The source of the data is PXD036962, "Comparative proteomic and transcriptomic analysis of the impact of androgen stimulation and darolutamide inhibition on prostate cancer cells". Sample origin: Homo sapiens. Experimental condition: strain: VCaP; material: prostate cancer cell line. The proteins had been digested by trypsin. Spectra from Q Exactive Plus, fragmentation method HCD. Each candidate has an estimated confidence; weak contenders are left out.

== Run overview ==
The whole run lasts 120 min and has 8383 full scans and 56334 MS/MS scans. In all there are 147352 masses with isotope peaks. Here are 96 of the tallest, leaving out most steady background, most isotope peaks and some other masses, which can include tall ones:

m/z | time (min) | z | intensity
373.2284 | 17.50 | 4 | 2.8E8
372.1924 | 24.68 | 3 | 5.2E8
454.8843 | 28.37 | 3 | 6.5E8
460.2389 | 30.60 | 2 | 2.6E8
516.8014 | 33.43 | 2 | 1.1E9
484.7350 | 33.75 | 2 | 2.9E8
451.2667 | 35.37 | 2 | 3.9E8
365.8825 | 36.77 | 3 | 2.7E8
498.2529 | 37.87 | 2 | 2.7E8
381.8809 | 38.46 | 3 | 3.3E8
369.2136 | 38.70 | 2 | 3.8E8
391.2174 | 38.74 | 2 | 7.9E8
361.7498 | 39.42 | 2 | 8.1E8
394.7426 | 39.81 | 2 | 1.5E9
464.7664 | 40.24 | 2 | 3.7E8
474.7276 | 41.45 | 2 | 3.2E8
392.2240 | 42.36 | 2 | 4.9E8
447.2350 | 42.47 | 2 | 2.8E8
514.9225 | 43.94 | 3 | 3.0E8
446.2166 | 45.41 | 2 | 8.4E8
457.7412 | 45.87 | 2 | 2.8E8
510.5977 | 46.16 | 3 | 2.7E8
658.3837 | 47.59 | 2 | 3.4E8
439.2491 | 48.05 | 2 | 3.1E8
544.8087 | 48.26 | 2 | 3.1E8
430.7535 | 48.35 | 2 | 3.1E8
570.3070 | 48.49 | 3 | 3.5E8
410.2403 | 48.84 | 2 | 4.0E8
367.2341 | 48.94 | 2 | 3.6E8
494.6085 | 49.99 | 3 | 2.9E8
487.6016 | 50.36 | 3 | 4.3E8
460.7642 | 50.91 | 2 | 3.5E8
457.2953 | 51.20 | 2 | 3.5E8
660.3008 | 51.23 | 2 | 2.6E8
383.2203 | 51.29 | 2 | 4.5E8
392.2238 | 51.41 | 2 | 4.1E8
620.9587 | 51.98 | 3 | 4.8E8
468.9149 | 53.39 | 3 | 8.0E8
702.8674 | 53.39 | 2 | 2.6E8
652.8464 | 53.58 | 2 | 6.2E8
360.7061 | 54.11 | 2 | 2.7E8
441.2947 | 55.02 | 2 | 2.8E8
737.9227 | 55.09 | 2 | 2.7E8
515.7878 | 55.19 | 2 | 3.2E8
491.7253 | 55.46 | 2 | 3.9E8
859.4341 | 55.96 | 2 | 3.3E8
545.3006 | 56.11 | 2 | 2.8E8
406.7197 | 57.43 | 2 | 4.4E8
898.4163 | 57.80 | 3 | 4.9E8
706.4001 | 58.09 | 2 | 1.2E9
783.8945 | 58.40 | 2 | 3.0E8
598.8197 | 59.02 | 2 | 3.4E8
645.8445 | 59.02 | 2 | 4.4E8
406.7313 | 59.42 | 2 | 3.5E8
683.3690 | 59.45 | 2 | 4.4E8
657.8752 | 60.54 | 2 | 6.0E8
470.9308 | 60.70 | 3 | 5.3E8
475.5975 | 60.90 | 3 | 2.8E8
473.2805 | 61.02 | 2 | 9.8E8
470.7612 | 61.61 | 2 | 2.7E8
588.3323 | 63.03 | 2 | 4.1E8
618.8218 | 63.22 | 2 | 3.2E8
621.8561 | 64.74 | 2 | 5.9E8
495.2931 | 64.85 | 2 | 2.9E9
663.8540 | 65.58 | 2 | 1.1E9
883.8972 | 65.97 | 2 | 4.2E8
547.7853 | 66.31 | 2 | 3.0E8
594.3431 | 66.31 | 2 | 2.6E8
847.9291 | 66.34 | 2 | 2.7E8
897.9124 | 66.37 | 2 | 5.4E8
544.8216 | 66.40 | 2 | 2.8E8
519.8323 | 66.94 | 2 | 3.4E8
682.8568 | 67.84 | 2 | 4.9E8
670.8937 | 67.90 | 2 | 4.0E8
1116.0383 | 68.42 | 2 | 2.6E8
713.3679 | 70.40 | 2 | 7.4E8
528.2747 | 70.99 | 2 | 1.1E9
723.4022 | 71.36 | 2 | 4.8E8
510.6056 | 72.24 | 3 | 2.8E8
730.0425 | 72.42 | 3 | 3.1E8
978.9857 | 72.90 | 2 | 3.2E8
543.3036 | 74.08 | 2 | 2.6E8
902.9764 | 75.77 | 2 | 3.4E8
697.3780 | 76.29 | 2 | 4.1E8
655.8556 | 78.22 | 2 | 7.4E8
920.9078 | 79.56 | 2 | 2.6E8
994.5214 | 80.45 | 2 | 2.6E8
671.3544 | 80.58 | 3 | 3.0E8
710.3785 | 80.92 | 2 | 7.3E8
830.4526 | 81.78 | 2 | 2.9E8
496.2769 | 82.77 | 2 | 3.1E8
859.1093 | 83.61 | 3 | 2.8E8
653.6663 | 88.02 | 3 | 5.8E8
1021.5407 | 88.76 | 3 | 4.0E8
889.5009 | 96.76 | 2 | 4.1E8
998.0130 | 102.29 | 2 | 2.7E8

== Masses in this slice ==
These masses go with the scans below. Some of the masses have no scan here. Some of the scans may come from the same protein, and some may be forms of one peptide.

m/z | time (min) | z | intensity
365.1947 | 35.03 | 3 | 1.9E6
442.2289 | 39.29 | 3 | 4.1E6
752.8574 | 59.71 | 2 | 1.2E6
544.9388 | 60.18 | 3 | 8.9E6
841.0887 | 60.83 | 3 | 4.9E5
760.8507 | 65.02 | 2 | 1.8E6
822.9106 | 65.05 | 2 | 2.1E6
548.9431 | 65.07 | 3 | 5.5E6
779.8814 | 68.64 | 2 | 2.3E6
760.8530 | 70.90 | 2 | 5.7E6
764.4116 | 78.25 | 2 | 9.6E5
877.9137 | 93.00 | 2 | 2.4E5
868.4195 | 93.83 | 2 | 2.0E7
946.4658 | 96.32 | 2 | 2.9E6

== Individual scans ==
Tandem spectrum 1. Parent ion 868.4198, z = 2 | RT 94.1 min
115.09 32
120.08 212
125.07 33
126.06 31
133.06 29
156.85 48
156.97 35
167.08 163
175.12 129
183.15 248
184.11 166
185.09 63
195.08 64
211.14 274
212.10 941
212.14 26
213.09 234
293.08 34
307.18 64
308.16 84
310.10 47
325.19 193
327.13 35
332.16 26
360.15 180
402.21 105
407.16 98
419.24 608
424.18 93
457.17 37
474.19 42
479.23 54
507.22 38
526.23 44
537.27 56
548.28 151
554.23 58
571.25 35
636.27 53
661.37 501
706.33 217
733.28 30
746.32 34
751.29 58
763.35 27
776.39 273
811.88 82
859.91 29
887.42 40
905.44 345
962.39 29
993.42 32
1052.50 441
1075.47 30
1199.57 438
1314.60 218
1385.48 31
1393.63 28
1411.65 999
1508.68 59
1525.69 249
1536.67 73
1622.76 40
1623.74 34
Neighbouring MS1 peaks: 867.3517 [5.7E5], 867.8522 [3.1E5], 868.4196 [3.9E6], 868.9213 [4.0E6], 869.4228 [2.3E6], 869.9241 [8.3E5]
Interpretation: IPNPDFFEDLEPFR (confident, 99%)
Protein: Calnexin (CANX, P27824)
Matched peaks: 120.08 -> imm(F) | 175.12 -> y1 | 183.15 -> a2 | 184.11 -> int(PN-CO) | 185.09 -> int(PD-CO) | 211.14 -> b2 | 212.10 -> int(PN) | 213.09 -> int(PD) | 307.18 -> b3-H2O | 308.16 -> b3-NH3 | 325.19 -> b3 | 327.13 -> int(NPD) | 360.15 -> int(PDF) | 402.21 -> y3-NH3 | 419.24 -> y3 | 424.18 -> int(PNPD) | 474.19 -> int(NPDF) | 507.22 -> int(PDFF) | 537.27 -> b5 | 548.28 -> y4 | 571.25 -> int(PNPDF) | 636.27 -> int(PDFFE) | 661.37 -> y5 | 706.33 -> y11^2 | 751.29 -> int(PDFFED) | 763.35 -> y12^2 | 776.39 -> y6 | 811.88 -> y13^2 | 859.91 -> prec-NH3^2 | 887.42 -> y7-H2O | 905.44 -> y7 | 1052.50 -> y8 | 1075.47 -> b9 | 1199.57 -> y9 | 1314.60 -> y10 | 1393.63 -> y11-H2O | 1411.65 -> y11 | 1508.68 -> y12-NH3 | 1525.69 -> y12 | 1622.76 -> y13

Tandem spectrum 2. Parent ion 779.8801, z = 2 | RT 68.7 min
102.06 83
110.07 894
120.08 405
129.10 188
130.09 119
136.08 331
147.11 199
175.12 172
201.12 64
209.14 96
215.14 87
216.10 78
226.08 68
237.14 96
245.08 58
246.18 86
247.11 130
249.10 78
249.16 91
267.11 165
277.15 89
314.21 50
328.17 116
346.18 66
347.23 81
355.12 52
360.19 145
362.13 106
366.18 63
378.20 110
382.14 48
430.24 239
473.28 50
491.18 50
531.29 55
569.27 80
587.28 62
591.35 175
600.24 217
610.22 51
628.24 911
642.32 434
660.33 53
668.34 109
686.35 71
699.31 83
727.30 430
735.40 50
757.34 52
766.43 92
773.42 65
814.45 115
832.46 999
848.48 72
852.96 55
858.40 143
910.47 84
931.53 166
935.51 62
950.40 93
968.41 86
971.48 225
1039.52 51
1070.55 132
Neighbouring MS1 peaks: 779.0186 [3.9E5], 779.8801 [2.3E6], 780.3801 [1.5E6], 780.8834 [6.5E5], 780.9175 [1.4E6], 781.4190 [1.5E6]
Interpretation: [Formyl]-FADEHVPGSPFTVK (probable, 85%)
Protein: Filamin-B (FLNB, O75369)
Matched peaks: 102.06 -> imm(E) | 110.07 -> imm(H) | 120.08 -> imm(F) | 129.10 -> y1-H2O | 130.09 -> y1-NH3 | 147.11 -> y1 | 201.12 -> int(TV) | 209.14 -> int(HV-CO) | 237.14 -> int(HV) | 245.08 -> int(DE) | 246.18 -> y2 | 247.11 -> b2 | 249.10 -> int(EH-H2O) | 267.11 -> int(EH) | 328.17 -> int(PFT-H2O) | 346.18 -> int(PFT) | 347.23 -> y3 | 362.13 -> b3 | 366.18 -> int(EHV) | 382.14 -> int(DEH) | 491.18 -> b4 | 587.28 -> int(PGSPFT) | 591.35 -> y5 | 600.24 -> a5 | 610.22 -> b5-H2O | 628.24 -> b5 | 699.31 -> a6 | 727.30 -> b6 | 735.40 -> y7 | 814.45 -> y8-H2O | 832.46 -> y8 | 931.53 -> y9 | 950.40 -> b9-H2O | 968.41 -> b9

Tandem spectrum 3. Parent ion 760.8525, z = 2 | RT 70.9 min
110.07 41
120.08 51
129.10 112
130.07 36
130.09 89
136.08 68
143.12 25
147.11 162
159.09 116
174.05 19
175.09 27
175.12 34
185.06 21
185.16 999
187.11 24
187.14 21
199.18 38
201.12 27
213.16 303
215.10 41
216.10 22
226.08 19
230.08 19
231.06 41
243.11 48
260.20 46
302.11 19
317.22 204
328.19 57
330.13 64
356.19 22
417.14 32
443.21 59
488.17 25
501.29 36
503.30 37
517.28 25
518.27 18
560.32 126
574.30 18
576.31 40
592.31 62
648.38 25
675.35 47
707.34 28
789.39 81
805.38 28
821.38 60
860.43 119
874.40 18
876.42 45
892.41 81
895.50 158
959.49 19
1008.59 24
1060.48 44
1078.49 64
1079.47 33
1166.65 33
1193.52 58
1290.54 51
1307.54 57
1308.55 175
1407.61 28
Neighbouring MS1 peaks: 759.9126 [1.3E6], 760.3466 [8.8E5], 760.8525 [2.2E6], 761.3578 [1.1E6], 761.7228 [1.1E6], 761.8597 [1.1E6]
Interpretation: IVDDW[Dioxidation]ANDGWGLK (possible, 40%) / IVDDWANDGW[Dioxidation]GLK (unlikely, 30%)
The peaks do not settle the modification site.
Protein: Calnexin (CANX, P27824), if the peptide is right
Matched peaks (first sequence): 129.10 -> y1-H2O | 130.09 -> y1-NH3 | 147.11 -> y1 | 159.09 -> imm(W) | 185.16 -> a2 | 187.11 -> int(VD-CO) | 213.16 -> b2 | 215.10 -> int(VD) | 230.08 -> int(ND) | 231.06 -> int(DD) | 260.20 -> y2 | 317.22 -> y3 | 328.19 -> b3 | 330.13 -> int(VDD) | 443.21 -> b4 | 503.30 -> y4 | 560.32 -> y5 | 675.35 -> y6 | 789.39 -> y7 | 860.43 -> y8 | 1060.48 -> y9-H2O | 1078.49 -> y9 | 1193.52 -> y10 | 1290.54 -> y11-H2O | 1308.55 -> y11 | 1407.61 -> y12

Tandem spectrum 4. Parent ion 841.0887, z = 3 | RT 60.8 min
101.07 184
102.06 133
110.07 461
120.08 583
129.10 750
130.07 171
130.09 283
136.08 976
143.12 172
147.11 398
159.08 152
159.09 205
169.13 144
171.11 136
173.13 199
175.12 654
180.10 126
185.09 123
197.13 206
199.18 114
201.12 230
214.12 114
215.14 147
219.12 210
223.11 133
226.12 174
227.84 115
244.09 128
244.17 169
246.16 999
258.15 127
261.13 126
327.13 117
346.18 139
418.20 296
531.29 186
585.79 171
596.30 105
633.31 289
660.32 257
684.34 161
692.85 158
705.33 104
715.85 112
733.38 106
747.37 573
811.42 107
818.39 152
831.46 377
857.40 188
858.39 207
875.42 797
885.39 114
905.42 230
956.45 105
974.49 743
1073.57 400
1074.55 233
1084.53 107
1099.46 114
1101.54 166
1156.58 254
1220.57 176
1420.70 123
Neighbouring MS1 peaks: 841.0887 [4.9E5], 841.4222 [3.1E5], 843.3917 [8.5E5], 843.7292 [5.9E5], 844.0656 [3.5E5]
Interpretation: KNGN[Ammonia-loss]HVANSPVSIM[Oxidation]VVQSEIGDAR (possible, 45%) / KN[Ammonia-loss]GNHVANSPVSIM[Oxidation]VVQSEIGDAR (unlikely, 15%) / KNGNHVAN[Ammonia-loss]SPVSIM[Oxidation]VVQSEIGDAR (unlikely, 10%)
The peaks do not settle the modification site.
Protein: Filamin-B (FLNB, O75369), if the peptide is right
Matched peaks (first sequence): 101.07 -> imm(Q) | 102.06 -> imm(E) | 110.07 -> imm(H) | 143.12 -> int(VA-CO) | 169.13 -> int(PV-CO) | 171.11 -> int(VA) | 173.13 -> int(SI-CO) | 175.12 -> y1 | 185.09 -> int(SP) | 197.13 -> int(PV) | 201.12 -> int(SI) | 226.12 -> b2-NH3 | 244.09 -> int(GDA) | 246.16 -> y2 | 261.13 -> int(IM[Oxidation]) | 346.18 -> int(M[Oxidation]VV) | 418.20 -> y4 | 531.29 -> y5 | 585.79 -> b12-H2O^2 | 633.31 -> b6 | 747.37 -> y7 | 818.39 -> b8 | 857.40 -> y8-H2O | 858.39 -> y8-NH3 | 875.42 -> y8 | 905.42 -> b9 | 974.49 -> y9 | 1073.57 -> y10 | 1101.54 -> b11 | 1420.70 -> y13

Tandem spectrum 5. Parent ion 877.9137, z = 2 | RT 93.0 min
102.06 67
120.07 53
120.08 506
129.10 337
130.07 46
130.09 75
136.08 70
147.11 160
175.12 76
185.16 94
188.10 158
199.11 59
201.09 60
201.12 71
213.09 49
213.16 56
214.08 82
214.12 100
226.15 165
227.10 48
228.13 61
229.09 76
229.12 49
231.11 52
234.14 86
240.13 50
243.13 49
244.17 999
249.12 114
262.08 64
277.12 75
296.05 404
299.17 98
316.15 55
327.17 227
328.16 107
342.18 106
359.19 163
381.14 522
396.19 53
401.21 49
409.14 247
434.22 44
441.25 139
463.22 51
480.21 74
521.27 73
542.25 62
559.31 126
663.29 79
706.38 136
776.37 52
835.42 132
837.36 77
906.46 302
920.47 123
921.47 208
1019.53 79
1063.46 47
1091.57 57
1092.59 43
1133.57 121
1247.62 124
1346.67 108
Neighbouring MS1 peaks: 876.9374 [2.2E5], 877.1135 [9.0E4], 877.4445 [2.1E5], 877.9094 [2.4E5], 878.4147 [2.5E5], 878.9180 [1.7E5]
Interpretation: SGC[Trioxidation]IVNNLAEFTVDPK (probable, 85%)
Protein: Filamin-B (FLNB, O75369)
Matched peaks: 102.06 -> imm(E) | 120.08 -> imm(F) | 129.10 -> y1-H2O | 130.09 -> y1-NH3 | 147.11 -> y1 | 185.16 -> int(IV-CO) | 201.09 -> int(AE) | 201.12 -> int(TV) | 213.09 -> int(DP) | 213.16 -> int(IV) | 214.12 -> int(VN) | 226.15 -> y2-H2O | 228.13 -> int(NL) | 229.09 -> int(NN) | 231.11 -> int(FT-H2O) | 244.17 -> y2 | 249.12 -> int(FT) | 277.12 -> int(EF) | 296.05 -> b3 | 299.17 -> int(NLA) | 316.15 -> int(TVD) | 328.16 -> int(VNN) | 342.18 -> int(NNL) | 359.19 -> y3 | 381.14 -> a4 | 409.14 -> b4 | 463.22 -> int(FTVD) | 559.31 -> y5 | 706.38 -> y6 | 835.42 -> y7 | 906.46 -> y8 | 1019.53 -> y9 | 1133.57 -> y10 | 1247.62 -> y11

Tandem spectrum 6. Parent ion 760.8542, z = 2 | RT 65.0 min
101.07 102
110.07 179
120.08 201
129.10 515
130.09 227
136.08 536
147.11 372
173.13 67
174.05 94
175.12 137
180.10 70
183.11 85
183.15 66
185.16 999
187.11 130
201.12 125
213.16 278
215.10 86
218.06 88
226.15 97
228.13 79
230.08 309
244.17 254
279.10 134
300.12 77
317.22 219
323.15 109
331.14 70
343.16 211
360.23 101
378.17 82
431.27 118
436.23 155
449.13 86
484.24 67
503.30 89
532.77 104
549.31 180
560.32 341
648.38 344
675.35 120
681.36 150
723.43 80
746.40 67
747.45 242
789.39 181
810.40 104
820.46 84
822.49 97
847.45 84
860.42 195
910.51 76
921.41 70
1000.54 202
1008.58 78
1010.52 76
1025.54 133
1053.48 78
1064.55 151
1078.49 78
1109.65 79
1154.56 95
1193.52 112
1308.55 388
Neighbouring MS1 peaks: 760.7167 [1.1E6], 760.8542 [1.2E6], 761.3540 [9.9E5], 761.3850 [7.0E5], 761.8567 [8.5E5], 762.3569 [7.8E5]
Interpretation: IVDDW[Dioxidation]ANDGWGLK (probable, 90%)
Protein: Calnexin (CANX, P27824)
Matched peaks: 129.10 -> y1-H2O | 130.09 -> y1-NH3 | 147.11 -> y1 | 185.16 -> a2 | 213.16 -> b2 | 317.22 -> y3 | 449.13 -> int(DDW[Dioxidation]) | 503.30 -> y4 | 560.32 -> y5 | 675.35 -> y6 | 789.39 -> y7 | 860.42 -> y8 | 1078.49 -> y9 | 1193.52 -> y10 | 1308.55 -> y11

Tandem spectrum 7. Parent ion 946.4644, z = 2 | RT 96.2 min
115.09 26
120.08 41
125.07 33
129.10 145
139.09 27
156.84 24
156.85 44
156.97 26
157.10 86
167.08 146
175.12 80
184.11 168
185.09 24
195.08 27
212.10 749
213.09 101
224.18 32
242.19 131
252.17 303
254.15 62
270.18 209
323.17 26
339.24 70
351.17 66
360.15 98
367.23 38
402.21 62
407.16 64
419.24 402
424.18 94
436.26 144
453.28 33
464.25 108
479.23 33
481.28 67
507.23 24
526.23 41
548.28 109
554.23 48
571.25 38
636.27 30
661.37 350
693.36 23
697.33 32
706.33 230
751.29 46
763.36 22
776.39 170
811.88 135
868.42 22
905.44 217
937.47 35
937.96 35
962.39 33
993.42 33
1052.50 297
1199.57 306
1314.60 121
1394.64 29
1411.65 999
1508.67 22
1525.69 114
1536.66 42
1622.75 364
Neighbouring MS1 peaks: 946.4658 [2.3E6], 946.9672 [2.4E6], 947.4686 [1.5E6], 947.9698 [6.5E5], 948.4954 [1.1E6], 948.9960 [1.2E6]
Compared with scan 1, this peptide measures about 156.09 Da heavier. The peaks in common include that scan's y9, y10, y11, y11^2, y12, y12^2, y13 and y13^2. Shifted by that mass: that scan's b2 to 367.23 (b3 here), b3 to 481.28 (b4 here), b5 to 693.36 (b6 here).
Interpretation: [Formyl]-KIPNPDFFEDLEPFR (likely, 65%) / K[Formyl]IPNPDFFEDLEPFR (unlikely, 20%)
The peaks do not settle the modification site.
Protein: Calnexin (CANX, P27824)
Matched peaks (first sequence): 120.08 -> imm(F) | 129.10 -> a1 | 157.10 -> b1 | 175.12 -> y1 | 184.11 -> int(PN-CO) | 185.09 -> int(PD-CO) | 212.10 -> int(PN) | 213.09 -> int(PD) | 242.19 -> a2 | 252.17 -> b2-H2O | 270.18 -> b2 | 339.24 -> a3 | 360.15 -> int(PDF) | 367.23 -> b3 | 402.21 -> y3-NH3 | 419.24 -> y3 | 424.18 -> int(PNPD) | 453.28 -> a4 | 464.25 -> b4-NH3 | 481.28 -> b4 | 507.23 -> int(PDFF) | 548.28 -> y4 | 571.25 -> int(PNPDF) | 636.27 -> int(PDFFE) | 661.37 -> y5 | 693.36 -> b6 | 697.33 -> y11-H2O^2 | 706.33 -> y11^2 | 751.29 -> int(PDFFED) | 763.36 -> y12^2 | 776.39 -> y6 | 811.88 -> y13^2 | 868.42 -> y14^2 | 905.44 -> y7 | 937.47 -> prec-H2O^2 | 937.96 -> prec-NH3^2 | 1052.50 -> y8 | 1199.57 -> y9 | 1314.60 -> y10 | 1394.64 -> y11-NH3 | 1411.65 -> y11 | 1508.67 -> y12-NH3 | 1525.69 -> y12 | 1622.75 -> y13

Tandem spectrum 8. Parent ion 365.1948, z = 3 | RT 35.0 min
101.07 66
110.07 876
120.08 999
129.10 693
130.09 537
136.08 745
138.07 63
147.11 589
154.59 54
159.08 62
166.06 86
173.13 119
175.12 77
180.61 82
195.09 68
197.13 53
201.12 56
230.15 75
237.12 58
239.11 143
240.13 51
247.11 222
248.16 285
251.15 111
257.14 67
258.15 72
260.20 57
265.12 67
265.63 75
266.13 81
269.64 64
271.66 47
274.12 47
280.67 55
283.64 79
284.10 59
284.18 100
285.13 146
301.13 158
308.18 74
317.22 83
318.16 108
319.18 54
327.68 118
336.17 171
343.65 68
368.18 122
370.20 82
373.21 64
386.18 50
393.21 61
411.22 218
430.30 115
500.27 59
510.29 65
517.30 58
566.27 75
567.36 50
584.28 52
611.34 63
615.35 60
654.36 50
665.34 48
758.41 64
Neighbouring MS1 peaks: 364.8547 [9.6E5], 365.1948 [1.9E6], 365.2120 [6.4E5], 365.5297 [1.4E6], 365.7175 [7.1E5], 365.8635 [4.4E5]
Interpretation: PTHFTVYTK (confident, 99%)
Protein: Filamin-B (FLNB, O75369)
Matched peaks: 110.07 -> imm(H) | 120.08 -> imm(F) | 129.10 -> y1-H2O | 130.09 -> y1-NH3 | 136.08 -> imm(Y) | 147.11 -> y1 | 173.13 -> int(TV-CO) | 201.12 -> int(TV) | 230.15 -> y2-H2O | 237.12 -> int(YT-CO) | 239.11 -> int(TH) | 247.11 -> int(YT-H2O) | 248.16 -> y2 | 257.14 -> int(HF-CO) | 265.12 -> int(YT) | 283.64 -> b5-H2O^2 | 285.13 -> int(HF) | 318.16 -> b3-H2O | 336.17 -> b3 | 386.18 -> int(THF) | 393.21 -> y3-H2O | 411.22 -> y3 | 510.29 -> y4 | 566.27 -> b5-H2O | 584.28 -> b5 | 611.34 -> y5 | 665.34 -> b6-H2O | 758.41 -> y6

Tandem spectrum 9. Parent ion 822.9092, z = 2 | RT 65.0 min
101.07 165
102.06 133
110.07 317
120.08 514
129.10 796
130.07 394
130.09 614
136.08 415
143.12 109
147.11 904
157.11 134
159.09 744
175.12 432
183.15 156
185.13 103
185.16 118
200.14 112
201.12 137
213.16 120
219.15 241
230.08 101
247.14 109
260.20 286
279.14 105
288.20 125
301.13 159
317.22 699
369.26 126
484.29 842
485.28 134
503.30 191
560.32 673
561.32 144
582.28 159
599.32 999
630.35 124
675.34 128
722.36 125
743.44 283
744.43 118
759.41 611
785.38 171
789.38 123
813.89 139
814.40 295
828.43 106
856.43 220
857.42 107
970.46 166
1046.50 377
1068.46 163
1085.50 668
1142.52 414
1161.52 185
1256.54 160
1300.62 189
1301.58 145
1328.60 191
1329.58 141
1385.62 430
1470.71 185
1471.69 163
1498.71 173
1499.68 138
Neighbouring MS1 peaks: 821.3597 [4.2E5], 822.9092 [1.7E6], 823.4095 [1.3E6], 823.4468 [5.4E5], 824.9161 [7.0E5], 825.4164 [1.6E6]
Relative to scan 6, the neutral mass is about 124.11 Da heavier. Recurring here: scan 6's y1, y3, y4, y5, y6 and y7.
Interpretation: RIVDDWANDGWGLK (confident, 99%)
Protein: Calnexin (CANX, P27824)
Matched peaks: 129.10 -> y1-H2O | 130.09 -> y1-NH3 | 147.11 -> y1 | 159.09 -> imm(W) | 185.16 -> int(IV-CO) | 213.16 -> int(IV) | 230.08 -> int(ND) | 260.20 -> y2 | 301.13 -> int(GWG) | 317.22 -> y3 | 369.26 -> b3 | 484.29 -> b4 | 485.28 -> y4-H2O | 503.30 -> y4 | 560.32 -> y5 | 582.28 -> b5-NH3 | 599.32 -> b5 | 675.34 -> y6 | 785.38 -> b6 | 789.38 -> y7 | 814.40 -> prec-NH3^2 | 856.43 -> b7 | 1046.50 -> y9 | 1068.46 -> b9-NH3 | 1085.50 -> b9 | 1142.52 -> b10 | 1161.52 -> y10 | 1328.60 -> b11 | 1385.62 -> b12 | 1470.71 -> y13-H2O | 1471.69 -> y13-NH3 | 1498.71 -> b13

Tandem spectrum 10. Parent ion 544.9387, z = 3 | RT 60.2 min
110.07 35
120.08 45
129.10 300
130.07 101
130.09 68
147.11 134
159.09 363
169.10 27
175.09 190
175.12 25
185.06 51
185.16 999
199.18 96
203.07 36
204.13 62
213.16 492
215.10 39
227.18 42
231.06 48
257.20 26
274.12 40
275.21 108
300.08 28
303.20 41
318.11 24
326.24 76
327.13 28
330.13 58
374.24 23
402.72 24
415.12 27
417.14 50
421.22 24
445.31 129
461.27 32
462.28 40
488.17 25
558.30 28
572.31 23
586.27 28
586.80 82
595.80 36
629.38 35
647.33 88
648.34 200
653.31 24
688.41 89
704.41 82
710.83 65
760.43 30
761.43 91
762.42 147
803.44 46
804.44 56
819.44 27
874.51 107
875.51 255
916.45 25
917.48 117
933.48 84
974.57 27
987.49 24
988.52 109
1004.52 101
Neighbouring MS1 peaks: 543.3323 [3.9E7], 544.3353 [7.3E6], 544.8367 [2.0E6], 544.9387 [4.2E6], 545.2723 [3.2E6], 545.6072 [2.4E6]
Interpretation: IVDDWANDGW[Oxidation]GLKK (likely, 70%)
Protein: Calnexin (CANX, P27824), if the peptide is right
Matched peaks: 129.10 -> y1-H2O | 130.09 -> y1-NH3 | 147.11 -> y1 | 159.09 -> imm(W) | 185.16 -> a2 | 203.07 -> int(DD-CO) | 213.16 -> b2 | 215.10 -> int(VD) | 231.06 -> int(DD) | 257.20 -> y2-H2O | 275.21 -> y2 | 330.13 -> int(VDD) | 417.14 -> int(DDW) | 445.31 -> y4 | 586.80 -> y10-H2O^2 | 595.80 -> y10^2 | 653.31 -> y11^2 | 704.41 -> y6 | 710.83 -> y12^2 | 819.44 -> y7 | 916.45 -> y8-NH3 | 933.48 -> y8 | 987.49 -> y9-NH3 | 1004.52 -> y9

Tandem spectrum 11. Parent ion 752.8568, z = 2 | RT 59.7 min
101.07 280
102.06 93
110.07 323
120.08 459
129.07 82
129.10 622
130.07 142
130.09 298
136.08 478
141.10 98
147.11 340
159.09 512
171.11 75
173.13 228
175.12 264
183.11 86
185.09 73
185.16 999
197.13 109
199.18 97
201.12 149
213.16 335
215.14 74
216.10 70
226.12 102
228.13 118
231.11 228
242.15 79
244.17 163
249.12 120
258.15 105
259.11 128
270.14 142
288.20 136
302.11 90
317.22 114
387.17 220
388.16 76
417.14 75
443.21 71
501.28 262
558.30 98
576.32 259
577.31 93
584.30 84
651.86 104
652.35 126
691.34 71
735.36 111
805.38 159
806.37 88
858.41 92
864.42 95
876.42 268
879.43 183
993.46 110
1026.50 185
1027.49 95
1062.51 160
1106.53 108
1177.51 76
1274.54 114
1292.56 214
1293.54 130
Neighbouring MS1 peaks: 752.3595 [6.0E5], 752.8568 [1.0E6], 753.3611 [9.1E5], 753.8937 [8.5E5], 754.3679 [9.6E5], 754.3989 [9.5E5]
Compared with scan 6, this peptide measures about 15.99 Da lighter. The peaks in common include scan 6's b2, y1 and y3. Moved by the same mass: scan 6's y9 to 1062.51, y10 to 1177.51, y11 to 1292.56.
Interpretation: IVDDWANDGW[Oxidation]GLK (likely, 75%)
Protein: Calnexin (CANX, P27824), if the peptide is right
Matched peaks: 129.10 -> y1-H2O | 130.09 -> y1-NH3 | 147.11 -> y1 | 159.09 -> imm(W) | 185.16 -> a2 | 213.16 -> b2 | 317.22 -> y3 | 417.14 -> int(DDW) | 443.21 -> b4 | 501.28 -> y4-H2O | 576.32 -> y5 | 691.34 -> y6 | 805.38 -> y7 | 858.41 -> y8-H2O | 876.42 -> y8 | 1062.51 -> y9 | 1177.51 -> y10 | 1274.54 -> y11-H2O | 1292.56 -> y11

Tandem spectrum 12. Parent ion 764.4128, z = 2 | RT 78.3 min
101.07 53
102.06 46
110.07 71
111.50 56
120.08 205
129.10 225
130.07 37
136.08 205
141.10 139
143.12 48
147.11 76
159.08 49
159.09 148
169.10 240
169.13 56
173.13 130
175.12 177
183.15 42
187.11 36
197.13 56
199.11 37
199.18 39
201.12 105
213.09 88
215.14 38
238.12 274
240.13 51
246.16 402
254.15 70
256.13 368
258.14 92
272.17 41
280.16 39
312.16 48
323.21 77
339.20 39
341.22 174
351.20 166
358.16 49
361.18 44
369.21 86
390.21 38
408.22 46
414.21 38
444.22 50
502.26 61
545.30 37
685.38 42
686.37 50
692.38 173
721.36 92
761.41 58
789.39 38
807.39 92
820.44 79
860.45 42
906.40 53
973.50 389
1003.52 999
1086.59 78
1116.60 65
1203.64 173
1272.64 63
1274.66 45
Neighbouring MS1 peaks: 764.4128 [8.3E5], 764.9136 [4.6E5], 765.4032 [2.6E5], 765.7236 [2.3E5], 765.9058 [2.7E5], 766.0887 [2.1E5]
Interpretation: GVPASLPVDFAIDAR (confident, 99%)
Protein: Filamin-B (FLNB, O75369)
Matched peaks: 120.08 -> imm(F) | 129.10 -> a2 | 175.12 -> y1 | 238.12 -> int(PAS-H2O) | 246.16 -> y2 | 254.15 -> b3 | 256.13 -> int(PAS) | 312.16 -> int(PVD) | 361.18 -> y3 | 369.21 -> int(PASL) | 502.26 -> y9^2 | 545.30 -> y5 | 686.37 -> y13^2 | 692.38 -> y6 | 789.39 -> y7-H2O | 807.39 -> y7 | 1003.52 -> y9 | 1116.60 -> y10 | 1203.64 -> y11

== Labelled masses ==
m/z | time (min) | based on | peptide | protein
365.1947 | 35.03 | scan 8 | PTHFTVYTK | FLNB
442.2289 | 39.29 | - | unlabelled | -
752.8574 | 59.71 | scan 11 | IVDDWANDGW[Oxidation]GLK (uncertain) | CANX, if the peptide is right
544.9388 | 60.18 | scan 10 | IVDDWANDGW[Oxidation]GLKK (uncertain) | CANX, if the peptide is right
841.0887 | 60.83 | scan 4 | KNGN[Ammonia-loss]HVANSPVSIM[Oxidation]VVQSEIGDAR (only a guess) | FLNB, if the peptide is right
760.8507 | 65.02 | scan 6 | IVDDW[Dioxidation]ANDGWGLK | CANX
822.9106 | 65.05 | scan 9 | RIVDDWANDGWGLK | CANX
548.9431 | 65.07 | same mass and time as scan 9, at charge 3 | RIVDDWANDGWGLK | CANX
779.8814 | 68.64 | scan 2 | [Formyl]-FADEHVPGSPFTVK | FLNB
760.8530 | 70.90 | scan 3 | IVDDW[Dioxidation]ANDGWGLK (only a guess) | CANX, if the peptide is right
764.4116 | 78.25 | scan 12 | GVPASLPVDFAIDAR | FLNB
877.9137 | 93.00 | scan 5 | SGC[Trioxidation]IVNNLAEFTVDPK | FLNB
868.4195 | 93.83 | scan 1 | IPNPDFFEDLEPFR | CANX
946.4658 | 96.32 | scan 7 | [Formyl]-KIPNPDFFEDLEPFR (site uncertain) | CANX

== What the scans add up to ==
- Scans 1, 6, 7 and 9: 4 peptides of Calnexin (CANX, P27824). These scans cover residues 401-415 and 445-458 of its 592 residues. Scans 3, 10 and 11 may belong here too.
- Scans 2, 5, 8 and 12: 4 peptides of Filamin-B (FLNB, O75369). These scans cover residues 658-673, 865-873, 1531-1545 and 2075-2088 of its 2602 residues. Scan 4 may belong here too.